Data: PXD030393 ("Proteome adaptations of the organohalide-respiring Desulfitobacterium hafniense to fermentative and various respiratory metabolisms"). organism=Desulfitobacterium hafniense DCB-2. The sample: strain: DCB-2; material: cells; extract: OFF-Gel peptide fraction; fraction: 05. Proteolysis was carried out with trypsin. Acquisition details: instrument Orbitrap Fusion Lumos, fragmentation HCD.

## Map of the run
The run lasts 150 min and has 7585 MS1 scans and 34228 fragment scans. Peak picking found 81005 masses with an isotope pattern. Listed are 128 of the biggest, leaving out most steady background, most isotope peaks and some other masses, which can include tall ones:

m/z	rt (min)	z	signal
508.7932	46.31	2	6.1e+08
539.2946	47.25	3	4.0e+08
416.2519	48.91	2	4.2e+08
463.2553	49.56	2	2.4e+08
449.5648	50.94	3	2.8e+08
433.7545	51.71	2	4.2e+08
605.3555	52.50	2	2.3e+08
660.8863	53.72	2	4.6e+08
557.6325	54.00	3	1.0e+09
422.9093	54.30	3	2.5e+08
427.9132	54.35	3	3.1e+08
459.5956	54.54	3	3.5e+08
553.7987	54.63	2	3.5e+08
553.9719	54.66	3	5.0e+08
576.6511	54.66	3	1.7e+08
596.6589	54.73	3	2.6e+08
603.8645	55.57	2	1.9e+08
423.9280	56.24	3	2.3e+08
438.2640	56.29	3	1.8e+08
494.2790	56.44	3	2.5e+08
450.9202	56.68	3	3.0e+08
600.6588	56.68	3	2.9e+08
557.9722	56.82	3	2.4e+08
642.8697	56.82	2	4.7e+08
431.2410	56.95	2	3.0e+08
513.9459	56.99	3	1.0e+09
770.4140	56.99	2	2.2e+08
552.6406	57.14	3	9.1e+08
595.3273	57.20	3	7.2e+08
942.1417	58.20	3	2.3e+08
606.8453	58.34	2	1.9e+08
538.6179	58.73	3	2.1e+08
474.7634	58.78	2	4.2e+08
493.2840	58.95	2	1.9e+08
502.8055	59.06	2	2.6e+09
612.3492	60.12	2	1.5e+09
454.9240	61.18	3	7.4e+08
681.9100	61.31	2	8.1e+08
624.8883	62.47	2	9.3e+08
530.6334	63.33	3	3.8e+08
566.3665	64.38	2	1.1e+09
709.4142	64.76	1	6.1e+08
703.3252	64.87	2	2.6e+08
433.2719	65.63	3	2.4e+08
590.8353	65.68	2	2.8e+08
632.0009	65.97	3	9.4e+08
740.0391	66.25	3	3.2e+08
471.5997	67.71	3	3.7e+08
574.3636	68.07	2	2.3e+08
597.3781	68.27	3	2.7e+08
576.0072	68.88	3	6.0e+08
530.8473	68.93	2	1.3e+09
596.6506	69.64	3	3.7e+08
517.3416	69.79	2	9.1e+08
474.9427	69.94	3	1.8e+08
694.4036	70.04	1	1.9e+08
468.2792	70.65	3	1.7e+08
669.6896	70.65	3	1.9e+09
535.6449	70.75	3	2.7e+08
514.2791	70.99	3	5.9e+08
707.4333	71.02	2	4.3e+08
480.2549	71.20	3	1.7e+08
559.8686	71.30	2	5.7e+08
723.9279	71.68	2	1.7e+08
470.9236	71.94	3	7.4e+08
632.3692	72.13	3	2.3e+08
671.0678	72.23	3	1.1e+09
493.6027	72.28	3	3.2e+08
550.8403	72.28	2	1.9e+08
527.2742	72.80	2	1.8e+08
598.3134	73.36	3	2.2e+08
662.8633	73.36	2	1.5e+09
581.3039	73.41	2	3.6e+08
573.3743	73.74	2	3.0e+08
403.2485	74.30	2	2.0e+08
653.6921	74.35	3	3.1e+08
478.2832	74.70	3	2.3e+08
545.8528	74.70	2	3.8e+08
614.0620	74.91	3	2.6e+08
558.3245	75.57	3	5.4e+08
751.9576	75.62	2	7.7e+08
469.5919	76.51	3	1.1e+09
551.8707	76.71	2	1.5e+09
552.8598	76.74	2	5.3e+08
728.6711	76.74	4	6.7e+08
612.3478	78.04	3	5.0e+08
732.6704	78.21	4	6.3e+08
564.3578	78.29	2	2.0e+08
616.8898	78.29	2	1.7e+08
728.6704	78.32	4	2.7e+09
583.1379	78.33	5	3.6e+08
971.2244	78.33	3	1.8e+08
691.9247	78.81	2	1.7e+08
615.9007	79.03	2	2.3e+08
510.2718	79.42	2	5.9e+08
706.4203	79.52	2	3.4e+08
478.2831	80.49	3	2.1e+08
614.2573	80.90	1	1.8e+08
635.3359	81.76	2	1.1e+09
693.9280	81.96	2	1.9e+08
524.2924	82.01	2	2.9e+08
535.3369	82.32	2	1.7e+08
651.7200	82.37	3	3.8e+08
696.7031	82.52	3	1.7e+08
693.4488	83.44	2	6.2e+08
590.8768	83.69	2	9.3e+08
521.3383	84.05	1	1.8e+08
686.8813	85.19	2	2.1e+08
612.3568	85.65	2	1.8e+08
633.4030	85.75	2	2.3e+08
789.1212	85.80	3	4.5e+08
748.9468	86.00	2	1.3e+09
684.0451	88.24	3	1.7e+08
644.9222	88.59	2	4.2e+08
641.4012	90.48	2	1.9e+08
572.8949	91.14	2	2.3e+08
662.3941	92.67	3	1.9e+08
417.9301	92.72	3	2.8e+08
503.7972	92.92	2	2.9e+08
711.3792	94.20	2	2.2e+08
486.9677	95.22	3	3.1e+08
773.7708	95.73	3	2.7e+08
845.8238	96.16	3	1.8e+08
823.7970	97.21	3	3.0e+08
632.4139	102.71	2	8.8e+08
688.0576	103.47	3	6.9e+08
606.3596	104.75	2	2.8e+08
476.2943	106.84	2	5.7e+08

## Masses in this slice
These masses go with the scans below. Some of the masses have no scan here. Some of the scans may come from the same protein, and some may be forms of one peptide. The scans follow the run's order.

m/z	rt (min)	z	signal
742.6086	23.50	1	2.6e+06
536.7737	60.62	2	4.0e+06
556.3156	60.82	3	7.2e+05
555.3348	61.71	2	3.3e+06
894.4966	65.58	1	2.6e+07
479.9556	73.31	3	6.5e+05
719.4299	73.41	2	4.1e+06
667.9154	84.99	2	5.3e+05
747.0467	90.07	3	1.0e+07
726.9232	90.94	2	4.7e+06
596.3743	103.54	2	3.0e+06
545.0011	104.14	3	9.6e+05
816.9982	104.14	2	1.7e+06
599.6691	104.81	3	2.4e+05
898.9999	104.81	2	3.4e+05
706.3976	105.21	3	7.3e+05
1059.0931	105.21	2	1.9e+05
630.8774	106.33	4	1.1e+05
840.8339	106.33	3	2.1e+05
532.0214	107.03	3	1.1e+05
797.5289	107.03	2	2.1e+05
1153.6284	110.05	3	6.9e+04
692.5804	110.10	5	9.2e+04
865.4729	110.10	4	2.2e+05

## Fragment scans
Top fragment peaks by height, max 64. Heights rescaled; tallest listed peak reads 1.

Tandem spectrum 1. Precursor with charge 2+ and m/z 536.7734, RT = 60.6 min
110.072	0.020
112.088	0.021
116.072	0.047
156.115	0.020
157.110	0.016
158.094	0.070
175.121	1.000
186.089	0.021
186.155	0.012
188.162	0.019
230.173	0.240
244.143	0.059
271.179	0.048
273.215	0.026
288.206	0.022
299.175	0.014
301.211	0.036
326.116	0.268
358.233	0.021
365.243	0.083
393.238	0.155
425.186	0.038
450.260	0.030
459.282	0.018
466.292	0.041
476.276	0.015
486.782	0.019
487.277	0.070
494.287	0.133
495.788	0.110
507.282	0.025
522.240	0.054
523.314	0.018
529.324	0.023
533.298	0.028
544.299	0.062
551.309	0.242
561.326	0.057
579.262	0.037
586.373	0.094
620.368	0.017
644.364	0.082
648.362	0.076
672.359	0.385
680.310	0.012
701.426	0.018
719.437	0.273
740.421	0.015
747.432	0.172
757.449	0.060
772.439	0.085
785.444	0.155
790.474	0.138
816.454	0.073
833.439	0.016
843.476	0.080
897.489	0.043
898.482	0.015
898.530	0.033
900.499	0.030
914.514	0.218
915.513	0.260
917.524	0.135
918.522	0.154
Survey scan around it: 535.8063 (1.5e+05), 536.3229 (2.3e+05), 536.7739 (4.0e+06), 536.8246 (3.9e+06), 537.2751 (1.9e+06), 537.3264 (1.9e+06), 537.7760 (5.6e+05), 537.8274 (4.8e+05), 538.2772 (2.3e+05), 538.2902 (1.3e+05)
Ions assigned: 112.088 = immonium R-NH3, 157.110 = y1-H2O+, 158.094 = y1-NH3+, 175.121 = y1+, 230.173 = whole tag, 326.116 = y2+, 365.243 = a1+, 393.238 = b1+, 425.186 = y3+, 466.292 = a2+, 476.276 = b2-H2O+, 494.287 = b2+, 522.240 = y4+, 523.314 = a3+, 533.298 = b3-H2O+, 551.309 = b3+, 579.262 = y5+, 620.368 = a4+, 648.362 = b4+, 680.310 = y6+, 719.437 = a5+, 747.432 = b5+
Best candidate: [TMT6plex]-YTGPVC[Trioxidation]R
Confidence: very likely
Protein: Small ribosomal subunit protein uS4 (rpsD, B8G1Z3)

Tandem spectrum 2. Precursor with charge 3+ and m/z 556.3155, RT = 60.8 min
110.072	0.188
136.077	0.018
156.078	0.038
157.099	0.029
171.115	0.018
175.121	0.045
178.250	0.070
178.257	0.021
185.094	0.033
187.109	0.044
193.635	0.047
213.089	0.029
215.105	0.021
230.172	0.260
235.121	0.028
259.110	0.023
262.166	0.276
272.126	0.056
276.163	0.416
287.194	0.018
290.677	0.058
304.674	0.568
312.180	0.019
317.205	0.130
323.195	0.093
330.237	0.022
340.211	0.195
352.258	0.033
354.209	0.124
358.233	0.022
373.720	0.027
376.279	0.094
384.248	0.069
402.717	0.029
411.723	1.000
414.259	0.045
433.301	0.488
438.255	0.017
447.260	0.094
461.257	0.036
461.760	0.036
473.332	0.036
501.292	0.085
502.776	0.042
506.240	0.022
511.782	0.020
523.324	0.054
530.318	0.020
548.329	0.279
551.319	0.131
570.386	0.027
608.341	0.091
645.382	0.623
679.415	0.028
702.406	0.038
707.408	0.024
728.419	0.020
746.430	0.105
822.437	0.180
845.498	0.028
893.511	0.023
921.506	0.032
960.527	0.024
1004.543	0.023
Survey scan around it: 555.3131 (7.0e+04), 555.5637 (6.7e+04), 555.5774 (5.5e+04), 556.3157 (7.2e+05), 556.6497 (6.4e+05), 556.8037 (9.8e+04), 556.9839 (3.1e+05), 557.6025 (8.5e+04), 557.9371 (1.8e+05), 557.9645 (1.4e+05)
Ions assigned: 110.072 = immonium H, 157.099 = internal-GV, 185.094 = internal-PD-CO, 187.109 = internal-VD-CO, 213.089 = internal-PD, 215.105 = internal-VD, 230.172 = whole tag, 235.121 = internal-PH, 272.126 = internal-GVD, 276.163 = b3++, 304.674 = b4++, 317.205 = b1+, 323.195 = y4++, 354.209 = b5++, 373.720 = y5++, 376.279 = y1+, 402.717 = b6-H2O++, 411.723 = b6++, 414.259 = b2+, 433.301 = y2+, 461.257 = b7++, 461.760 = b7++ isotope, 502.776 = b8-H2O++, 506.240 = internal-PHGVD, 511.782 = b8++, 523.324 = a3+, 530.318 = y3-H2O+, 548.329 = y3+, 551.319 = b3+, 608.341 = b4+, 645.382 = y4+, 679.415 = a5+, 707.408 = b5+, 728.419 = y5-H2O+, 746.430 = y5+, 822.437 = b6+, 845.498 = y6+, 893.511 = a7+, 921.506 = b7+, 960.527 = y7+, 1004.543 = b8-H2O+
Best candidate: [TMT6plex]-SPHGVDVTPDGK[TMT6plex]
Confidence: near certain
Protein: Nitrous-oxide reductase (Dhaf_0209, B8FZJ4)

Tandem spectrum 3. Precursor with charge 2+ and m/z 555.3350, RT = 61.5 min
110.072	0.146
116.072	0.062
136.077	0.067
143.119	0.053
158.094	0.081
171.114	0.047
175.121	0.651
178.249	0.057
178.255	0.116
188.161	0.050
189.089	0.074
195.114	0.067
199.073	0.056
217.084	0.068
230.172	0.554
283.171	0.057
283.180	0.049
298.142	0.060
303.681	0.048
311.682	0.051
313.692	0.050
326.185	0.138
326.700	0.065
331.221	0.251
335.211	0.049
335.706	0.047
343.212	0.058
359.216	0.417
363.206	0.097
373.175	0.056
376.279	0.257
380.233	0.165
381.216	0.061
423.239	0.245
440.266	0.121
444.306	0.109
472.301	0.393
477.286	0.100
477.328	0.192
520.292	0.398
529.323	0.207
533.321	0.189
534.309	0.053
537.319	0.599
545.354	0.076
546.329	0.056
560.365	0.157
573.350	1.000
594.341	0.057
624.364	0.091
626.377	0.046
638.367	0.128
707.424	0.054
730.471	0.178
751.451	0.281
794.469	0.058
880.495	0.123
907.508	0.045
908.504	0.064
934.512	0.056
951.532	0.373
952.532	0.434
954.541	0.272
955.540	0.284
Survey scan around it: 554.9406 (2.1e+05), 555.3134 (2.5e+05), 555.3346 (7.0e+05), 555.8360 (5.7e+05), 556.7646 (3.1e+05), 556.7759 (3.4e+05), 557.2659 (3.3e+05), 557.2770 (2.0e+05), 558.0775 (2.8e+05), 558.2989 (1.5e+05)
Ions assigned: 158.094 = y1-NH3+, 175.121 = y1+, 195.114 = internal-PP, 230.172 = whole tag, 326.185 = y3-NH3+, 331.221 = a1+, 343.212 = y3+, 359.216 = b1+, 363.206 = internal-PPPA, 423.239 = y4-NH3+, 440.266 = y4+, 444.306 = a2+, 472.301 = b2+, 520.292 = y5-NH3+, 537.319 = y5+, 545.354 = a3+, 546.329 = precursor-H2O++, 573.350 = b3+, 638.367 = y6+, 751.451 = y7+
Best candidate: [TMT6plex]-ELTPPPAR
Confidence: near certain
Protein: SirA family protein (Dhaf_4588, B8FWU1)

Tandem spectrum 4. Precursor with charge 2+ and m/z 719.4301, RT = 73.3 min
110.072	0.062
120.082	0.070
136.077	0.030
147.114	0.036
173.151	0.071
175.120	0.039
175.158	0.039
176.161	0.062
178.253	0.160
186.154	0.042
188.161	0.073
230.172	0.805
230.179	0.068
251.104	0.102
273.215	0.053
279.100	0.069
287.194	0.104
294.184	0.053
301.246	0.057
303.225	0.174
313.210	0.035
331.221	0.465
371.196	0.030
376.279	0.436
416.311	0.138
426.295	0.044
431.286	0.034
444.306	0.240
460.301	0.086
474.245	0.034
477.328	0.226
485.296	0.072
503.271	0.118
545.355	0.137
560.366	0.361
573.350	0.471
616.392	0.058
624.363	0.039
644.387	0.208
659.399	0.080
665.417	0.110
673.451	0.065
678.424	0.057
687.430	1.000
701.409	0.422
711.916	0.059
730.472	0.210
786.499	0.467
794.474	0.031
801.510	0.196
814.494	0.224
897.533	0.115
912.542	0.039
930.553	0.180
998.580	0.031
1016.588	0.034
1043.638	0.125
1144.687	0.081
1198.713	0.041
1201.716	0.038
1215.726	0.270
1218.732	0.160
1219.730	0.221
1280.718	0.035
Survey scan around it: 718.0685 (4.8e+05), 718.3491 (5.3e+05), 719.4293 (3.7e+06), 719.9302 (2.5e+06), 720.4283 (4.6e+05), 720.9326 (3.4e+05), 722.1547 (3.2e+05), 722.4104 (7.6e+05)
Ions assigned: 230.172 = whole tag, 303.225 = a1+, 331.221 = b1+, 371.196 = internal-IEAG, 376.279 = y1+, 416.311 = a2+, 426.295 = b2-H2O+, 444.306 = b2+, 460.301 = y2-NH3+, 477.328 = y2+, 545.355 = a3+, 560.366 = y3-CH4SO+, 573.350 = b3+, 616.392 = a4+, 624.363 = y3+, 644.387 = b4+, 673.451 = y4-CH4SO+, 687.430 = precursor-CH4SO++, 701.409 = b5+, 730.472 = y5-CH4SO+, 786.499 = a6+, 794.474 = y5+, 801.510 = y6-CH4SO+, 814.494 = b6+, 897.533 = b7-CH4SO+, 930.553 = y7-CH4SO+, 998.580 = b8-CH4SO+, 1043.638 = y8-CH4SO+
Best candidate: [TMT6plex]-TIEAGIM[Oxidation]TK[TMT6plex]
Confidence: near certain
Protein: Isocitrate dehydrogenase [NADP] (Dhaf_1523, B8FP50)

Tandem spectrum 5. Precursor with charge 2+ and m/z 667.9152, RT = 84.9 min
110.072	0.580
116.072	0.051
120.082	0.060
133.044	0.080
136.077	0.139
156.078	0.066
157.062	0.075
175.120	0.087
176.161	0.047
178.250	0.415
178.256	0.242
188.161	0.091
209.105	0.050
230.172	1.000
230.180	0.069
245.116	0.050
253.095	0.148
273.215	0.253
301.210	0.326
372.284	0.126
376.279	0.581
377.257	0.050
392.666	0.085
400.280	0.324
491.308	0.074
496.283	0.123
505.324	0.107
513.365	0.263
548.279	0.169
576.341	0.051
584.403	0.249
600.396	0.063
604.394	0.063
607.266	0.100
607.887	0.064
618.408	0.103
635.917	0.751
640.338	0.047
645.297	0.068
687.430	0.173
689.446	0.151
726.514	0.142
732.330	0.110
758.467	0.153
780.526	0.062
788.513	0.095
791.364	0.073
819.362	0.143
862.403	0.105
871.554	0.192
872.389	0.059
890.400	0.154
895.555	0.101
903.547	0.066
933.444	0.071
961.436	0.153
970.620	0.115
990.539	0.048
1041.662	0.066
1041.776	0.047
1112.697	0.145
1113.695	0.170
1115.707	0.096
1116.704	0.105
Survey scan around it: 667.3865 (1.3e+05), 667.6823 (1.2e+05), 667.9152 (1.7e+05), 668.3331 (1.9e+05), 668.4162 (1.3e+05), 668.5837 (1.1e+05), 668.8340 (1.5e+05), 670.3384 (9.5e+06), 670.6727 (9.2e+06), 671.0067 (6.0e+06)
Ions assigned: 230.172 = whole tag, 273.215 = a1+, 301.210 = b1+, 372.284 = a2+, 376.279 = y1+, 400.280 = b2+, 491.308 = y2+, 513.365 = b3+, 584.403 = b4+, 604.394 = y3+, 635.917 = precursor-CH4SO++, 687.430 = y4-CH4SO+, 758.467 = y5-CH4SO+, 780.526 = b6-CH4SO+, 871.554 = y6-CH4SO+, 895.555 = b7-CH4SO+, 970.620 = y7-CH4SO+
Best candidate: [TMT6plex]-AVLAM[Oxidation]IDK[TMT6plex]
Confidence: very likely
Protein: DegV family protein (Dhaf_2385, B8FTI0)

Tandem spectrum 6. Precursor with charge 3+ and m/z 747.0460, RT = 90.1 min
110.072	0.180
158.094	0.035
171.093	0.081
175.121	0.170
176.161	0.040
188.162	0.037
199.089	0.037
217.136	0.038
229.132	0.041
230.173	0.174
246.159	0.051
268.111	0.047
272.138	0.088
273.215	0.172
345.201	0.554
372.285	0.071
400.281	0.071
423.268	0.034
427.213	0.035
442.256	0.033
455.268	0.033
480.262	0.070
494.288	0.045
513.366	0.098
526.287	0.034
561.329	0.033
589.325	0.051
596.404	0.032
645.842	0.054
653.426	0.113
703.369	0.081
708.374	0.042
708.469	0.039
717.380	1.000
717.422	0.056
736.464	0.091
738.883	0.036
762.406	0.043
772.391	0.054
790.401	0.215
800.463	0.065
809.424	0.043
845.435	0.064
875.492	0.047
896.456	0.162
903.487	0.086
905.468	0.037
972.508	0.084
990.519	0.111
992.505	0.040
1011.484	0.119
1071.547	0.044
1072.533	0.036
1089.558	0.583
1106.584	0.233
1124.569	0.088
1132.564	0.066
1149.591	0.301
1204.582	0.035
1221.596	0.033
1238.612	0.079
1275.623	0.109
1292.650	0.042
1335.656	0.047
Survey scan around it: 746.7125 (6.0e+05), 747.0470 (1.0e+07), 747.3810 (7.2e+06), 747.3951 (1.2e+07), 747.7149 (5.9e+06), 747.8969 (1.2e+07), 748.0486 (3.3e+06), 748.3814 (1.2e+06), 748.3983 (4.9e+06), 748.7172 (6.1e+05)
Ions assigned: 110.072 = immonium H, 158.094 = y1-NH3+, 175.121 = y1+, 229.132 = y2-NH3+, 230.173 = whole tag, 246.159 = y2+, 372.285 = a2+, 400.281 = b2+, 480.262 = y4+, 513.366 = b3+, 596.404 = b4-CH4SO+, 653.426 = b5-CH4SO+, 717.422 = b5+, 800.463 = b6-CH4SO+, 809.424 = y7+, 896.456 = y8+, 1011.484 = y9+, 1124.569 = y10+, 1221.596 = y11-NH3+, 1238.612 = y11+
Best candidate: [TMT6plex]-GILM[Oxidation]GM[Oxidation]HNLDSSIESFAR
Confidence: near certain
Protein: Isocitrate dehydrogenase [NADP] (Dhaf_1523, B8FP50)

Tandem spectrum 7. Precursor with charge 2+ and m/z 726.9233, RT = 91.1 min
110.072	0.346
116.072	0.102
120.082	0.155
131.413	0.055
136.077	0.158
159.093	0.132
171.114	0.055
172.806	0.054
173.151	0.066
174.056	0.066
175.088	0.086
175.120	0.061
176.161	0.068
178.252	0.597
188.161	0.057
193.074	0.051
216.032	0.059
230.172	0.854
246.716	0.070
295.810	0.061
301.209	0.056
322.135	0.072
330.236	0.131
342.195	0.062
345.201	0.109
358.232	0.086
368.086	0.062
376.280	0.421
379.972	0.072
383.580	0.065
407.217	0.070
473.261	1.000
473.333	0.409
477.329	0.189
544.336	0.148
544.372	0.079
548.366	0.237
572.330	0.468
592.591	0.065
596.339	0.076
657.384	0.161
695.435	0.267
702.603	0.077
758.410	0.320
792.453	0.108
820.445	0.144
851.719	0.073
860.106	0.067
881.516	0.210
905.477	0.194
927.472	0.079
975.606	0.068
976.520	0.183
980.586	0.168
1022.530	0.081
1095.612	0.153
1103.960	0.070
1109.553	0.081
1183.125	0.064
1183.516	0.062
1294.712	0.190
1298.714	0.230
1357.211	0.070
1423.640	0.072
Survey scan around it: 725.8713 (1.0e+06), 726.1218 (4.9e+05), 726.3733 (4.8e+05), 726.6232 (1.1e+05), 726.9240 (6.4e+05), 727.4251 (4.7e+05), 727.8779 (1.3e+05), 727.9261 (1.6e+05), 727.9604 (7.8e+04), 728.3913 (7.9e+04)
Ions assigned: 120.082 = immonium F, 159.093 = immonium W, 230.172 = whole tag, 330.236 = a1+, 358.232 = b1+, 376.280 = y1+, 473.261 = b2+, 477.329 = y2+, 544.336 = a3+, 548.366 = y3+, 572.330 = b3+, 695.435 = y4+, 758.410 = b4+, 881.516 = y5+, 905.477 = b5+, 976.520 = b6+, 980.586 = y6+, 1095.612 = y7+
Best candidate: [TMT6plex]-QDVWFATK[TMT6plex]
Confidence: near certain
Protein: Isocitrate dehydrogenase [NADP] (Dhaf_1523, B8FP50)

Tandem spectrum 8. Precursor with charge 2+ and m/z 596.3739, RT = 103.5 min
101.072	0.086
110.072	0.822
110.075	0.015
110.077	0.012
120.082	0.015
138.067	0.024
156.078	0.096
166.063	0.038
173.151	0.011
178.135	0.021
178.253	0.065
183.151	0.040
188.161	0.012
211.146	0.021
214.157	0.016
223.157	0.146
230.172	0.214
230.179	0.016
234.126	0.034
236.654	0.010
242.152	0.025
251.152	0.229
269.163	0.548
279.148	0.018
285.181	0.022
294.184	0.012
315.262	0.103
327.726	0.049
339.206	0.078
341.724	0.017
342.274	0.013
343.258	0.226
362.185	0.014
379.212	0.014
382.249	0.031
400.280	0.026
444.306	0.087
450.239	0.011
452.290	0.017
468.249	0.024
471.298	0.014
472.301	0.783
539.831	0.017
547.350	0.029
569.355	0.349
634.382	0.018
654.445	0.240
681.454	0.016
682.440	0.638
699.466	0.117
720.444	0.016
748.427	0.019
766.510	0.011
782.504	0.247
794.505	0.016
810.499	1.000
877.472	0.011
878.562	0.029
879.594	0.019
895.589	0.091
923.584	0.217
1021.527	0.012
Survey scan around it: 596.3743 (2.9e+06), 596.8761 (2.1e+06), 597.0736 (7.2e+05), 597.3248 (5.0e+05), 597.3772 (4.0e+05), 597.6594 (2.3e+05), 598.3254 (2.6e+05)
Ions assigned: 101.072 = immonium Q, 110.072 = immonium H, 183.151 = internal-PI-CO, 211.146 = internal-PI, 214.157 = internal-IQ-CO, 230.172 = whole tag, 242.152 = internal-IQ, 251.152 = y2-H2O+, 269.163 = y2+, 315.262 = a1+, 339.206 = internal-PIQ, 343.258 = b1+, 379.212 = internal-QIH, 382.249 = y3+, 444.306 = a2+, 452.290 = internal-PIQI, 468.249 = internal-EPIQ, 472.301 = b2+, 569.355 = b3+, 654.445 = a4+, 682.440 = b4+, 720.444 = y6+, 782.504 = a5+, 810.499 = b5+, 895.589 = a6+, 923.584 = b6+
Best candidate: [TMT6plex]-IEPIQIHL
Confidence: toss-up
Close rivals: [TMT6plex]-IEPLQIHL [toss-up]
Mass alone cannot separate the I and L versions.
Protein: Putative pyrophosphorylase ModD (Dhaf_2229, B8FSQ1)

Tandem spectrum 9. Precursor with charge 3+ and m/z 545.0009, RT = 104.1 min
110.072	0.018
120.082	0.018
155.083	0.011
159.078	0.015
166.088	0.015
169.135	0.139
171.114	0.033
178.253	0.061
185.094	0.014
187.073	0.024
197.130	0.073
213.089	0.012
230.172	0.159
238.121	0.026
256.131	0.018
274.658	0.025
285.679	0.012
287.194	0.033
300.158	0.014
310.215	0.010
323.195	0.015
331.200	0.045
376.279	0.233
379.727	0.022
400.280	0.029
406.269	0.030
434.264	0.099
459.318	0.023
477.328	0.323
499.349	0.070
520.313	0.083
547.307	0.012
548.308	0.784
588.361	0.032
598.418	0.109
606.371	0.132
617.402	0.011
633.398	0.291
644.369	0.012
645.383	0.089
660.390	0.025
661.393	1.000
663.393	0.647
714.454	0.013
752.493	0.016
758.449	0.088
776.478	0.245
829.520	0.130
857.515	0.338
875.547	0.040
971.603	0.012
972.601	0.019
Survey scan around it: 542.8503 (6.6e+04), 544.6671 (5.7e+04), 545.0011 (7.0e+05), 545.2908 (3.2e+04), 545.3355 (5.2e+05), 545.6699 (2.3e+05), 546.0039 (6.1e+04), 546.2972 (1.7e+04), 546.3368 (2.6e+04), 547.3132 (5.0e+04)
Ions assigned: 120.082 = immonium F, 159.078 = internal-GE-CO, 169.135 = internal-PV-CO, 171.114 = internal-IG, 187.073 = internal-GE, 197.130 = internal-PV, 230.172 = whole tag, 287.194 = b1+, 300.158 = internal-IGE, 310.215 = internal-LPV, 323.195 = y4-H2O++, 376.279 = y1+, 406.269 = a2+, 434.264 = b2+, 459.318 = y2-H2O+, 477.328 = y2+, 520.313 = a3+, 548.308 = b3+, 588.361 = y3-H2O+, 606.371 = y3+, 633.398 = a4+, 644.369 = b4-NH3+, 645.383 = y4-H2O+, 661.393 = b4+, 663.393 = y4+, 758.449 = b5+, 776.478 = y5+, 829.520 = a6+, 857.515 = b6+, 875.547 = y6+, 972.601 = y7+
Best candidate: [TMT6plex]-GFNLPVIGETK[TMT6plex]
Confidence: near certain
Protein: Extracellular solute-binding protein family 5 (Dhaf_1271, B8G1B3)

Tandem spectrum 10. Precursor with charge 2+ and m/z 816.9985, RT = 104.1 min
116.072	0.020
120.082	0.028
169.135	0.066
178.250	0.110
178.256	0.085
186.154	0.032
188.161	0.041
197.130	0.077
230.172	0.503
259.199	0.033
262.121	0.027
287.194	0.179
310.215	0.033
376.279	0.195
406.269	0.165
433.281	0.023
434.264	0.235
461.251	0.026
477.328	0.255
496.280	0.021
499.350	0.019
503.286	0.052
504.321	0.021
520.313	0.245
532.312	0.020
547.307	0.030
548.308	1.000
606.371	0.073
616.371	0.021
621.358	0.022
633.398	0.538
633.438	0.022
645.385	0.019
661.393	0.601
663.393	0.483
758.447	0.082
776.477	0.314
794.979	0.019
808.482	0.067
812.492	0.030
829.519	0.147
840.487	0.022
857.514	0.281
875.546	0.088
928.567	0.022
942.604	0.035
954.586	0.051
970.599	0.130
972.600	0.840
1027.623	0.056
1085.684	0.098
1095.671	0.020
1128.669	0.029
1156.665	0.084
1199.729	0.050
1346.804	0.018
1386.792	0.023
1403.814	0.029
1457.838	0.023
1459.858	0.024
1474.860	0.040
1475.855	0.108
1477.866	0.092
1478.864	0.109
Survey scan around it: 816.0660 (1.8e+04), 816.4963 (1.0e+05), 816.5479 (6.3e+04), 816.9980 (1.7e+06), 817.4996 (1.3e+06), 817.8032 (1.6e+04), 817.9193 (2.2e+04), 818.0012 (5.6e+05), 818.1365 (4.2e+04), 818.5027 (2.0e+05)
The same neutral mass as scan 9, in a different charge state and at about the same time. Recurring here: that scan's b6+, y1+, y2+, y3+, y4+, y5+, y6+ and y7+.
Ions assigned: 120.082 = immonium F, 169.135 = internal-PV-CO, 197.130 = internal-PV, 230.172 = whole tag, 259.199 = a1+, 262.121 = internal-FN, 287.194 = b1+, 310.215 = internal-LPV, 376.279 = y1+, 406.269 = a2+, 434.264 = b2+, 477.328 = y2+, 496.280 = internal-PVIGE, 520.313 = a3+, 548.308 = b3+, 606.371 = y3+, 633.398 = a4+, 645.385 = y4-H2O+, 661.393 = b4+, 663.393 = y4+, 758.447 = b5+, 776.477 = y5+, 808.482 = precursor-NH3++, 829.519 = a6+, 840.487 = b6-NH3+, 857.514 = b6+, 875.546 = y6+, 942.604 = a7+, 954.586 = y7-H2O+, 970.599 = b7+, 972.600 = y7+, 1027.623 = b8+, 1085.684 = y8+, 1128.669 = a9+, 1156.665 = b9+, 1199.729 = y9+, 1346.804 = y10+
Best candidate: [TMT6plex]-GFNLPVIGETK[TMT6plex]
Confidence: near certain
Protein: Extracellular solute-binding protein family 5 (Dhaf_1271, B8G1B3)

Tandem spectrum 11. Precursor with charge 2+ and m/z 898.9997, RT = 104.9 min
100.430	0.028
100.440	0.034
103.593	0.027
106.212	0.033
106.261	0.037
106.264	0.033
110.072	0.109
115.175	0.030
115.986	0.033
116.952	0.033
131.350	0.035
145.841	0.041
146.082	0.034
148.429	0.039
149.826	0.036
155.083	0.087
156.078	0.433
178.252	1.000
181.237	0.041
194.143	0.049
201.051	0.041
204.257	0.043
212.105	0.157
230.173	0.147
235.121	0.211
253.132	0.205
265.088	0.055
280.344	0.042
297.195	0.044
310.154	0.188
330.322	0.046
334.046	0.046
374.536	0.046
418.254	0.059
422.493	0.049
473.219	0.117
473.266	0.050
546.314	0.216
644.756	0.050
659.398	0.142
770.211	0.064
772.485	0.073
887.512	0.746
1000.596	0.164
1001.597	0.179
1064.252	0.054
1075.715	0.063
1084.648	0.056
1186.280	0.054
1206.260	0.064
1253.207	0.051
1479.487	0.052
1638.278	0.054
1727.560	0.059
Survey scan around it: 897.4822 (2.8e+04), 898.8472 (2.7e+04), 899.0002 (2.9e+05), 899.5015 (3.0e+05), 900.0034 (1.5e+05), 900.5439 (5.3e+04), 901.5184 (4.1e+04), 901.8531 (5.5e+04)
Ions assigned: 110.072 = immonium H, 155.083 = internal-GP, 156.078 = y1+, 212.105 = internal-PN, 230.173 = whole tag, 235.121 = y2-H2O+, 253.132 = y2+, 310.154 = y3+, 418.254 = b2+, 473.219 = y4+, 546.314 = b3+, 659.398 = b4+, 772.485 = b5+, 887.512 = b6+, 1000.596 = b7+, 1001.597 = b7+ isotope
Best candidate: [TMT6plex]-TSQILDIPNIYGPH
Confidence: near certain
Protein: Nitrous-oxide reductase (Dhaf_0209, B8FZJ4)

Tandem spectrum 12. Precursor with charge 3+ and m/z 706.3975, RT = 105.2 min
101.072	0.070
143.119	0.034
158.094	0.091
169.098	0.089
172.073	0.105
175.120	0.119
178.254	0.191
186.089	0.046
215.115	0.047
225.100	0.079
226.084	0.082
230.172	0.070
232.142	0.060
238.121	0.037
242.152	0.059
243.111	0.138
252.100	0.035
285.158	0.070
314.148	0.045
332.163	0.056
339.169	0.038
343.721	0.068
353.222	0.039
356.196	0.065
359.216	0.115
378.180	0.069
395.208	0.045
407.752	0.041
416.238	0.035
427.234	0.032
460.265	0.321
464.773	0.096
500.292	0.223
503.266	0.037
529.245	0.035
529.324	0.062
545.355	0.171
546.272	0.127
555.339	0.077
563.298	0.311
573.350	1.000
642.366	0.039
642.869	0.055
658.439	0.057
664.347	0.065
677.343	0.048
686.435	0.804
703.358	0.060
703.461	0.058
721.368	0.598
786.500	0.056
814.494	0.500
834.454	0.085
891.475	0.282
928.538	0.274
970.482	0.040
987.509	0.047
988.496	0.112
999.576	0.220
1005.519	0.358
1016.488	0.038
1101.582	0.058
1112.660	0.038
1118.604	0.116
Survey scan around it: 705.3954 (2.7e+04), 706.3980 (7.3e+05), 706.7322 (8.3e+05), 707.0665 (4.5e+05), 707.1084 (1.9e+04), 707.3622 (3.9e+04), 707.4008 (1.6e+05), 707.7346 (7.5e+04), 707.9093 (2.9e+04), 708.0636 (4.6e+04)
Ions assigned: 101.072 = immonium Q, 158.094 = y1-NH3+, 169.098 = internal-PA, 172.073 = internal-NG, 175.120 = y1+, 186.089 = internal-NA, 215.115 = y2-NH3+, 230.172 = whole tag, 232.142 = y2+, 242.152 = internal-IQ, 243.111 = internal-QN, 285.158 = internal-LNG, 314.148 = internal-QNA, 332.163 = internal-PAY, 356.196 = internal-IQN, 359.216 = b1+, 378.180 = y3-NH3+, 395.208 = y3+, 427.234 = internal-IQNA, 460.265 = b2+, 503.266 = y10++, 545.355 = a3+, 546.272 = y5-NH3+, 555.339 = b3-H2O+, 563.298 = y5+, 573.350 = b3+, 658.439 = a4+, 664.347 = y6+, 686.435 = b4+, 703.358 = y7-H2O+, 721.368 = y7+, 786.500 = a5+, 814.494 = b5+, 834.454 = y8+, 891.475 = y9+, 928.538 = b6+, 987.509 = y10-H2O+, 988.496 = y10-NH3+, 999.576 = b7+, 1005.519 = y10+, 1101.582 = y11-NH3+, 1112.660 = b8+, 1118.604 = y11+
Best candidate: [TMT6plex]-ETIIQNALNGIGTPAYGR
Confidence: near certain
Protein: Extracellular solute-binding protein family 5 (Dhaf_1271, B8G1B3)

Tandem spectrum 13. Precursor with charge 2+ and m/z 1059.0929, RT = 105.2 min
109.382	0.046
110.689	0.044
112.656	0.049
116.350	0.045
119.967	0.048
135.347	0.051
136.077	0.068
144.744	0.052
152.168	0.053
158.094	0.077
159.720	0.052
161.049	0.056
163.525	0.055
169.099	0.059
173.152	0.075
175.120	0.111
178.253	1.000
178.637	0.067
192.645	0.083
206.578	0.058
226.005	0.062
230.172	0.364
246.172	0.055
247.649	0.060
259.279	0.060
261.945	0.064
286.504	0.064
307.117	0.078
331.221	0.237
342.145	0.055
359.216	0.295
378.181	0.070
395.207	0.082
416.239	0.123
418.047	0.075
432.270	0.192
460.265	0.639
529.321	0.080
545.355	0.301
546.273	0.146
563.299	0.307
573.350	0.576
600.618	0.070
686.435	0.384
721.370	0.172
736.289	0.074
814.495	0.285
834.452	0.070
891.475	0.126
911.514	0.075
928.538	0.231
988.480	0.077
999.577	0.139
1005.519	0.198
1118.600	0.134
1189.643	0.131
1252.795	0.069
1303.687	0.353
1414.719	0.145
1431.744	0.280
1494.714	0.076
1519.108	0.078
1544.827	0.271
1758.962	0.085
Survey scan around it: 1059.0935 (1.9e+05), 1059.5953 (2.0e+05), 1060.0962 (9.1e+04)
Same neutral mass as scan 12, in a different charge state and at about the same time. The peaks in common include scan 12's y1+, y3+, y5+, y7+, y8+, y9+, y10+ and y11+.
Ions assigned: 136.077 = immonium Y, 158.094 = y1-NH3+, 169.099 = internal-PA, 175.120 = y1+, 230.172 = whole tag, 331.221 = a1+, 359.216 = b1+, 378.181 = y3-NH3+, 395.207 = y3+, 432.270 = a2+, 460.265 = b2+, 545.355 = a3+, 546.273 = y5-NH3+, 563.299 = y5+, 573.350 = b3+, 686.435 = b4+, 721.370 = y7+, 814.495 = b5+, 834.452 = y8+, 891.475 = y9+, 911.514 = b6-NH3+, 928.538 = b6+, 999.577 = b7+, 1005.519 = y10+, 1118.600 = y11+, 1189.643 = y12+, 1303.687 = y13+, 1414.719 = y14-NH3+, 1431.744 = y14+, 1544.827 = y15+, 1758.962 = y17+
Best candidate: [TMT6plex]-ETIIQNALNGIGTPAYGR
Confidence: near certain
Protein: Extracellular solute-binding protein family 5 (Dhaf_1271, B8G1B3)

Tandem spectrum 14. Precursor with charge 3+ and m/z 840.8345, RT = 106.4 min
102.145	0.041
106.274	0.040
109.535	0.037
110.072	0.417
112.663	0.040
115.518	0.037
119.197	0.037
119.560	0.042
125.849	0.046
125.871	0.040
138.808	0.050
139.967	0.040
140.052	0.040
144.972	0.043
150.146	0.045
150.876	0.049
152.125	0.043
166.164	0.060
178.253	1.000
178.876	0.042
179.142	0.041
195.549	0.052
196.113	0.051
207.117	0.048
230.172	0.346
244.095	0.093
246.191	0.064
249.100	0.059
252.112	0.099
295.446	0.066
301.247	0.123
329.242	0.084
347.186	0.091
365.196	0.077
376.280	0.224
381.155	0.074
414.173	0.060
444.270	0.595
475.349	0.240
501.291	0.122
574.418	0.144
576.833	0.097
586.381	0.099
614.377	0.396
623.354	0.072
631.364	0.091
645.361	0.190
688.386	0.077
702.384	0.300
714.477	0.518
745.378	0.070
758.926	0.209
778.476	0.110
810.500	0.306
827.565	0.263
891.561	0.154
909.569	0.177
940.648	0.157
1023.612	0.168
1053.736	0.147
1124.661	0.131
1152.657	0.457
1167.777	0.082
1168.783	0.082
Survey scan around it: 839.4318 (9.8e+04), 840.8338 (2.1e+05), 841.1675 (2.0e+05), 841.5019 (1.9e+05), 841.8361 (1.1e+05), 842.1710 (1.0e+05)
Ions assigned: 110.072 = immonium H, 230.172 = whole tag, 244.095 = internal-NE, 252.112 = internal-HN, 301.247 = a1+, 329.242 = b1+, 365.196 = internal-HNL, 376.280 = y1+, 381.155 = internal-NEH, 444.270 = b2+, 475.349 = y2+, 501.291 = b3+, 574.418 = y3+, 586.381 = a4+, 614.377 = b4+, 645.361 = b10++, 702.384 = b11++, 714.477 = y5-CH4SO+, 758.926 = b12++, 778.476 = y5+, 810.500 = b6+, 827.565 = y6-CH4SO+, 891.561 = y6+, 909.569 = b7+, 940.648 = y7-CH4SO+, 1023.612 = b8+, 1053.736 = y8-CH4SO+, 1124.661 = a9+, 1152.657 = b9+, 1167.777 = y9-CH4SO+, 1168.783 = y9-CH4SO+ isotope
Best candidate: [TMT6plex]-VN[Deamidated]GLPVVNEHNLLIGM[Oxidation]VVK[TMT6plex]
Confidence: near certain
Protein: Putative signal transduction protein with CBS domains (Dhaf_2578, B8FV96)

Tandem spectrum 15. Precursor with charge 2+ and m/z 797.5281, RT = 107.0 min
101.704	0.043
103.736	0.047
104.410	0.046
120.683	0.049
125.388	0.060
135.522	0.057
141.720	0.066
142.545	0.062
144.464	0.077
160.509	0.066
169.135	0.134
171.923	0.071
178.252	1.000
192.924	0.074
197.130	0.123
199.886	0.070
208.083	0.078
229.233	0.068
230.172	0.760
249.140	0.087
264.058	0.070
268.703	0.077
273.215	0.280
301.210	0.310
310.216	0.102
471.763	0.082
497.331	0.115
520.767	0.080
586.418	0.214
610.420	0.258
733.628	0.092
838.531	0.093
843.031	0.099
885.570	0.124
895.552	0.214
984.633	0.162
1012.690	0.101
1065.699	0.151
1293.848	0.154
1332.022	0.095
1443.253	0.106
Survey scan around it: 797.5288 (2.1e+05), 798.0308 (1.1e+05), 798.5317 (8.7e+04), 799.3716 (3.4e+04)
Ions assigned: 230.172 = whole tag, 273.215 = a1+, 301.210 = b1+, 310.216 = internal-PVL, 497.331 = b3+, 586.418 = y3+, 610.420 = b4+, 838.531 = b6+, 885.570 = y6+, 895.552 = b7+, 984.633 = y7+, 1293.848 = y10+
Best candidate: [TMT6plex]-APVLVEGIK[TMT6plex]PL
Confidence: very likely
Protein: Isocitrate dehydrogenase [NADP] (Dhaf_1523, B8FP50)

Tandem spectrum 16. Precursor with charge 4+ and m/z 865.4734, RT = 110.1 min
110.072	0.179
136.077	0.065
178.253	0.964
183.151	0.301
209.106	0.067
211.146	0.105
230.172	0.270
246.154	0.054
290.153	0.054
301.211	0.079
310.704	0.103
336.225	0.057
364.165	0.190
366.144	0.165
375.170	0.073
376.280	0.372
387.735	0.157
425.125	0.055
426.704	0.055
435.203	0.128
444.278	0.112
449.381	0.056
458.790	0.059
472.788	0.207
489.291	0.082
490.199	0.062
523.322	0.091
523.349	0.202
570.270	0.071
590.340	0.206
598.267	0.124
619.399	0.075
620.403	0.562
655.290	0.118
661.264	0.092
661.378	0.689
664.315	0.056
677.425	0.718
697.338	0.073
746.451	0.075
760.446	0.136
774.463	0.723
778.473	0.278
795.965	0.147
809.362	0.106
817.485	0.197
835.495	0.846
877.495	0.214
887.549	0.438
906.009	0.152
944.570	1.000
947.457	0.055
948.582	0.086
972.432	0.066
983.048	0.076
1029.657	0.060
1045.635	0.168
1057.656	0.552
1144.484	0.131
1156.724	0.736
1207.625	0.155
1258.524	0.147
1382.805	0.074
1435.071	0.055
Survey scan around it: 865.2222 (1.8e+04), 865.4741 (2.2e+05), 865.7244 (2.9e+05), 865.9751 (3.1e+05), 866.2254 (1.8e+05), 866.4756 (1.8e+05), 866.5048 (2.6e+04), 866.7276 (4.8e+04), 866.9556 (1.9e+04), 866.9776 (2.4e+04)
Ions assigned: 110.072 = immonium H, 136.077 = immonium Y, 183.151 = internal-PI-CO, 209.106 = internal-HA, 211.146 = internal-PI, 230.172 = whole tag, 301.211 = b1+, 310.704 = y3++, 364.165 = internal-PEH, 375.170 = internal-YGPG, 376.280 = y1+, 435.203 = internal-PEHA, 489.291 = b3+, 490.199 = internal-PGYGD, 523.322 = y8++, 523.349 = y2+, 590.340 = b4+, 598.267 = internal-PEHAY, 620.403 = y3+, 655.290 = internal-PEHAYG, 661.378 = b5+, 677.425 = y4+, 760.446 = b13++, 774.463 = b6+, 778.473 = y5+, 795.965 = b14++, 817.485 = y6-H2O+, 835.495 = y6+, 877.495 = b15++, 887.549 = b7+, 906.009 = b16++, 944.570 = b8+, 948.582 = y7+, 983.048 = b18++, 1029.657 = a9+, 1045.635 = y8+, 1057.656 = b9+, 1156.724 = b10+, 1207.625 = b22++
Best candidate: [TMT6plex]-ASTTALLGIVPEHAYGPGYGDNPIGTGPFK[TMT6plex]
Confidence: near certain
Protein: Extracellular solute-binding protein family 5 (Dhaf_1271, B8G1B3)

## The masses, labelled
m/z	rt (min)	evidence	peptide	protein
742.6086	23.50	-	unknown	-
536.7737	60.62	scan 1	[TMT6plex]-YTGPVC[Trioxidation]R	rpsD
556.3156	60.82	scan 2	[TMT6plex]-SPHGVDVTPDGK[TMT6plex]	Nitrous-oxide reductase (B8FZJ4)
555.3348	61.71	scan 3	[TMT6plex]-ELTPPPAR	SirA family protein (B8FWU1)
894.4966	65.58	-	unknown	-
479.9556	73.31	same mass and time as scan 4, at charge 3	[TMT6plex]-TIEAGIM[Oxidation]TK[TMT6plex]	Isocitrate dehydrogenase [NADP] (B8FP50)
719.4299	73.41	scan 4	[TMT6plex]-TIEAGIM[Oxidation]TK[TMT6plex]	Isocitrate dehydrogenase [NADP] (B8FP50)
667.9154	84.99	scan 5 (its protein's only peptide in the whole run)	[TMT6plex]-AVLAM[Oxidation]IDK[TMT6plex]	DegV family protein (B8FTI0) (rests on one peptide)
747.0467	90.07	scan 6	[TMT6plex]-GILM[Oxidation]GM[Oxidation]HNLDSSIESFAR	Isocitrate dehydrogenase [NADP] (B8FP50)
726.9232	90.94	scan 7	[TMT6plex]-QDVWFATK[TMT6plex]	Isocitrate dehydrogenase [NADP] (B8FP50)
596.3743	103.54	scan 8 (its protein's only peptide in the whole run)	[TMT6plex]-IEPIQIHL (I or L uncertain)	Putative pyrophosphorylase ModD (B8FSQ1) (rests on one peptide)
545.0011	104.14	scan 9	[TMT6plex]-GFNLPVIGETK[TMT6plex]	Extracellular solute-binding protein family 5 (B8G1B3)
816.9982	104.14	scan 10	[TMT6plex]-GFNLPVIGETK[TMT6plex]	Extracellular solute-binding protein family 5 (B8G1B3)
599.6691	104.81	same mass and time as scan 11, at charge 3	[TMT6plex]-TSQILDIPNIYGPH	Nitrous-oxide reductase (B8FZJ4)
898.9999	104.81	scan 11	[TMT6plex]-TSQILDIPNIYGPH	Nitrous-oxide reductase (B8FZJ4)
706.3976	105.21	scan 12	[TMT6plex]-ETIIQNALNGIGTPAYGR	Extracellular solute-binding protein family 5 (B8G1B3)
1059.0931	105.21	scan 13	[TMT6plex]-ETIIQNALNGIGTPAYGR	Extracellular solute-binding protein family 5 (B8G1B3)
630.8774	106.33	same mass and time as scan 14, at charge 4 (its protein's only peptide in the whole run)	[TMT6plex]-VN[Deamidated]GLPVVNEHNLLIGM[Oxidation]VVK[TMT6plex]	Putative signal transduction protein with CBS domains (B8FV96) (rests on one peptide)
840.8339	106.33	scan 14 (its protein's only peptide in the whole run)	[TMT6plex]-VN[Deamidated]GLPVVNEHNLLIGM[Oxidation]VVK[TMT6plex]	Putative signal transduction protein with CBS domains (B8FV96) (rests on one peptide)
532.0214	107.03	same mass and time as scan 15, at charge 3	[TMT6plex]-APVLVEGIK[TMT6plex]PL	Isocitrate dehydrogenase [NADP] (B8FP50)
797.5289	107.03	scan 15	[TMT6plex]-APVLVEGIK[TMT6plex]PL	Isocitrate dehydrogenase [NADP] (B8FP50)
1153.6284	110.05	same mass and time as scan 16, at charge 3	[TMT6plex]-ASTTALLGIVPEHAYGPGYGDNPIGTGPFK[TMT6plex]	Extracellular solute-binding protein family 5 (B8G1B3)
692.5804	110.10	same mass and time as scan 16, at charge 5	[TMT6plex]-ASTTALLGIVPEHAYGPGYGDNPIGTGPFK[TMT6plex]	Extracellular solute-binding protein family 5 (B8G1B3)
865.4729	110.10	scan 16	[TMT6plex]-ASTTALLGIVPEHAYGPGYGDNPIGTGPFK[TMT6plex]	Extracellular solute-binding protein family 5 (B8G1B3)

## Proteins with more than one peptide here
- Scans 2 and 11: 2 peptides of Nitrous-oxide reductase (Dhaf_0209, B8FZJ4). These scans cover residues 163-176 and 325-336 of its 632 residues.
- Scans 4, 6, 7 and 15: 4 peptides of Isocitrate dehydrogenase [NADP] (Dhaf_1523, B8FP50). These scans cover residues 110-120, 175-192, 203-210 and 363-371 of its 403 residues.
- Scans 9, 10, 12, 13 and 16: 3 peptides of Extracellular solute-binding protein family 5 (Dhaf_1271, B8G1B3). These scans cover residues 162-191, 267-277 and 305-322 of its 533 residues.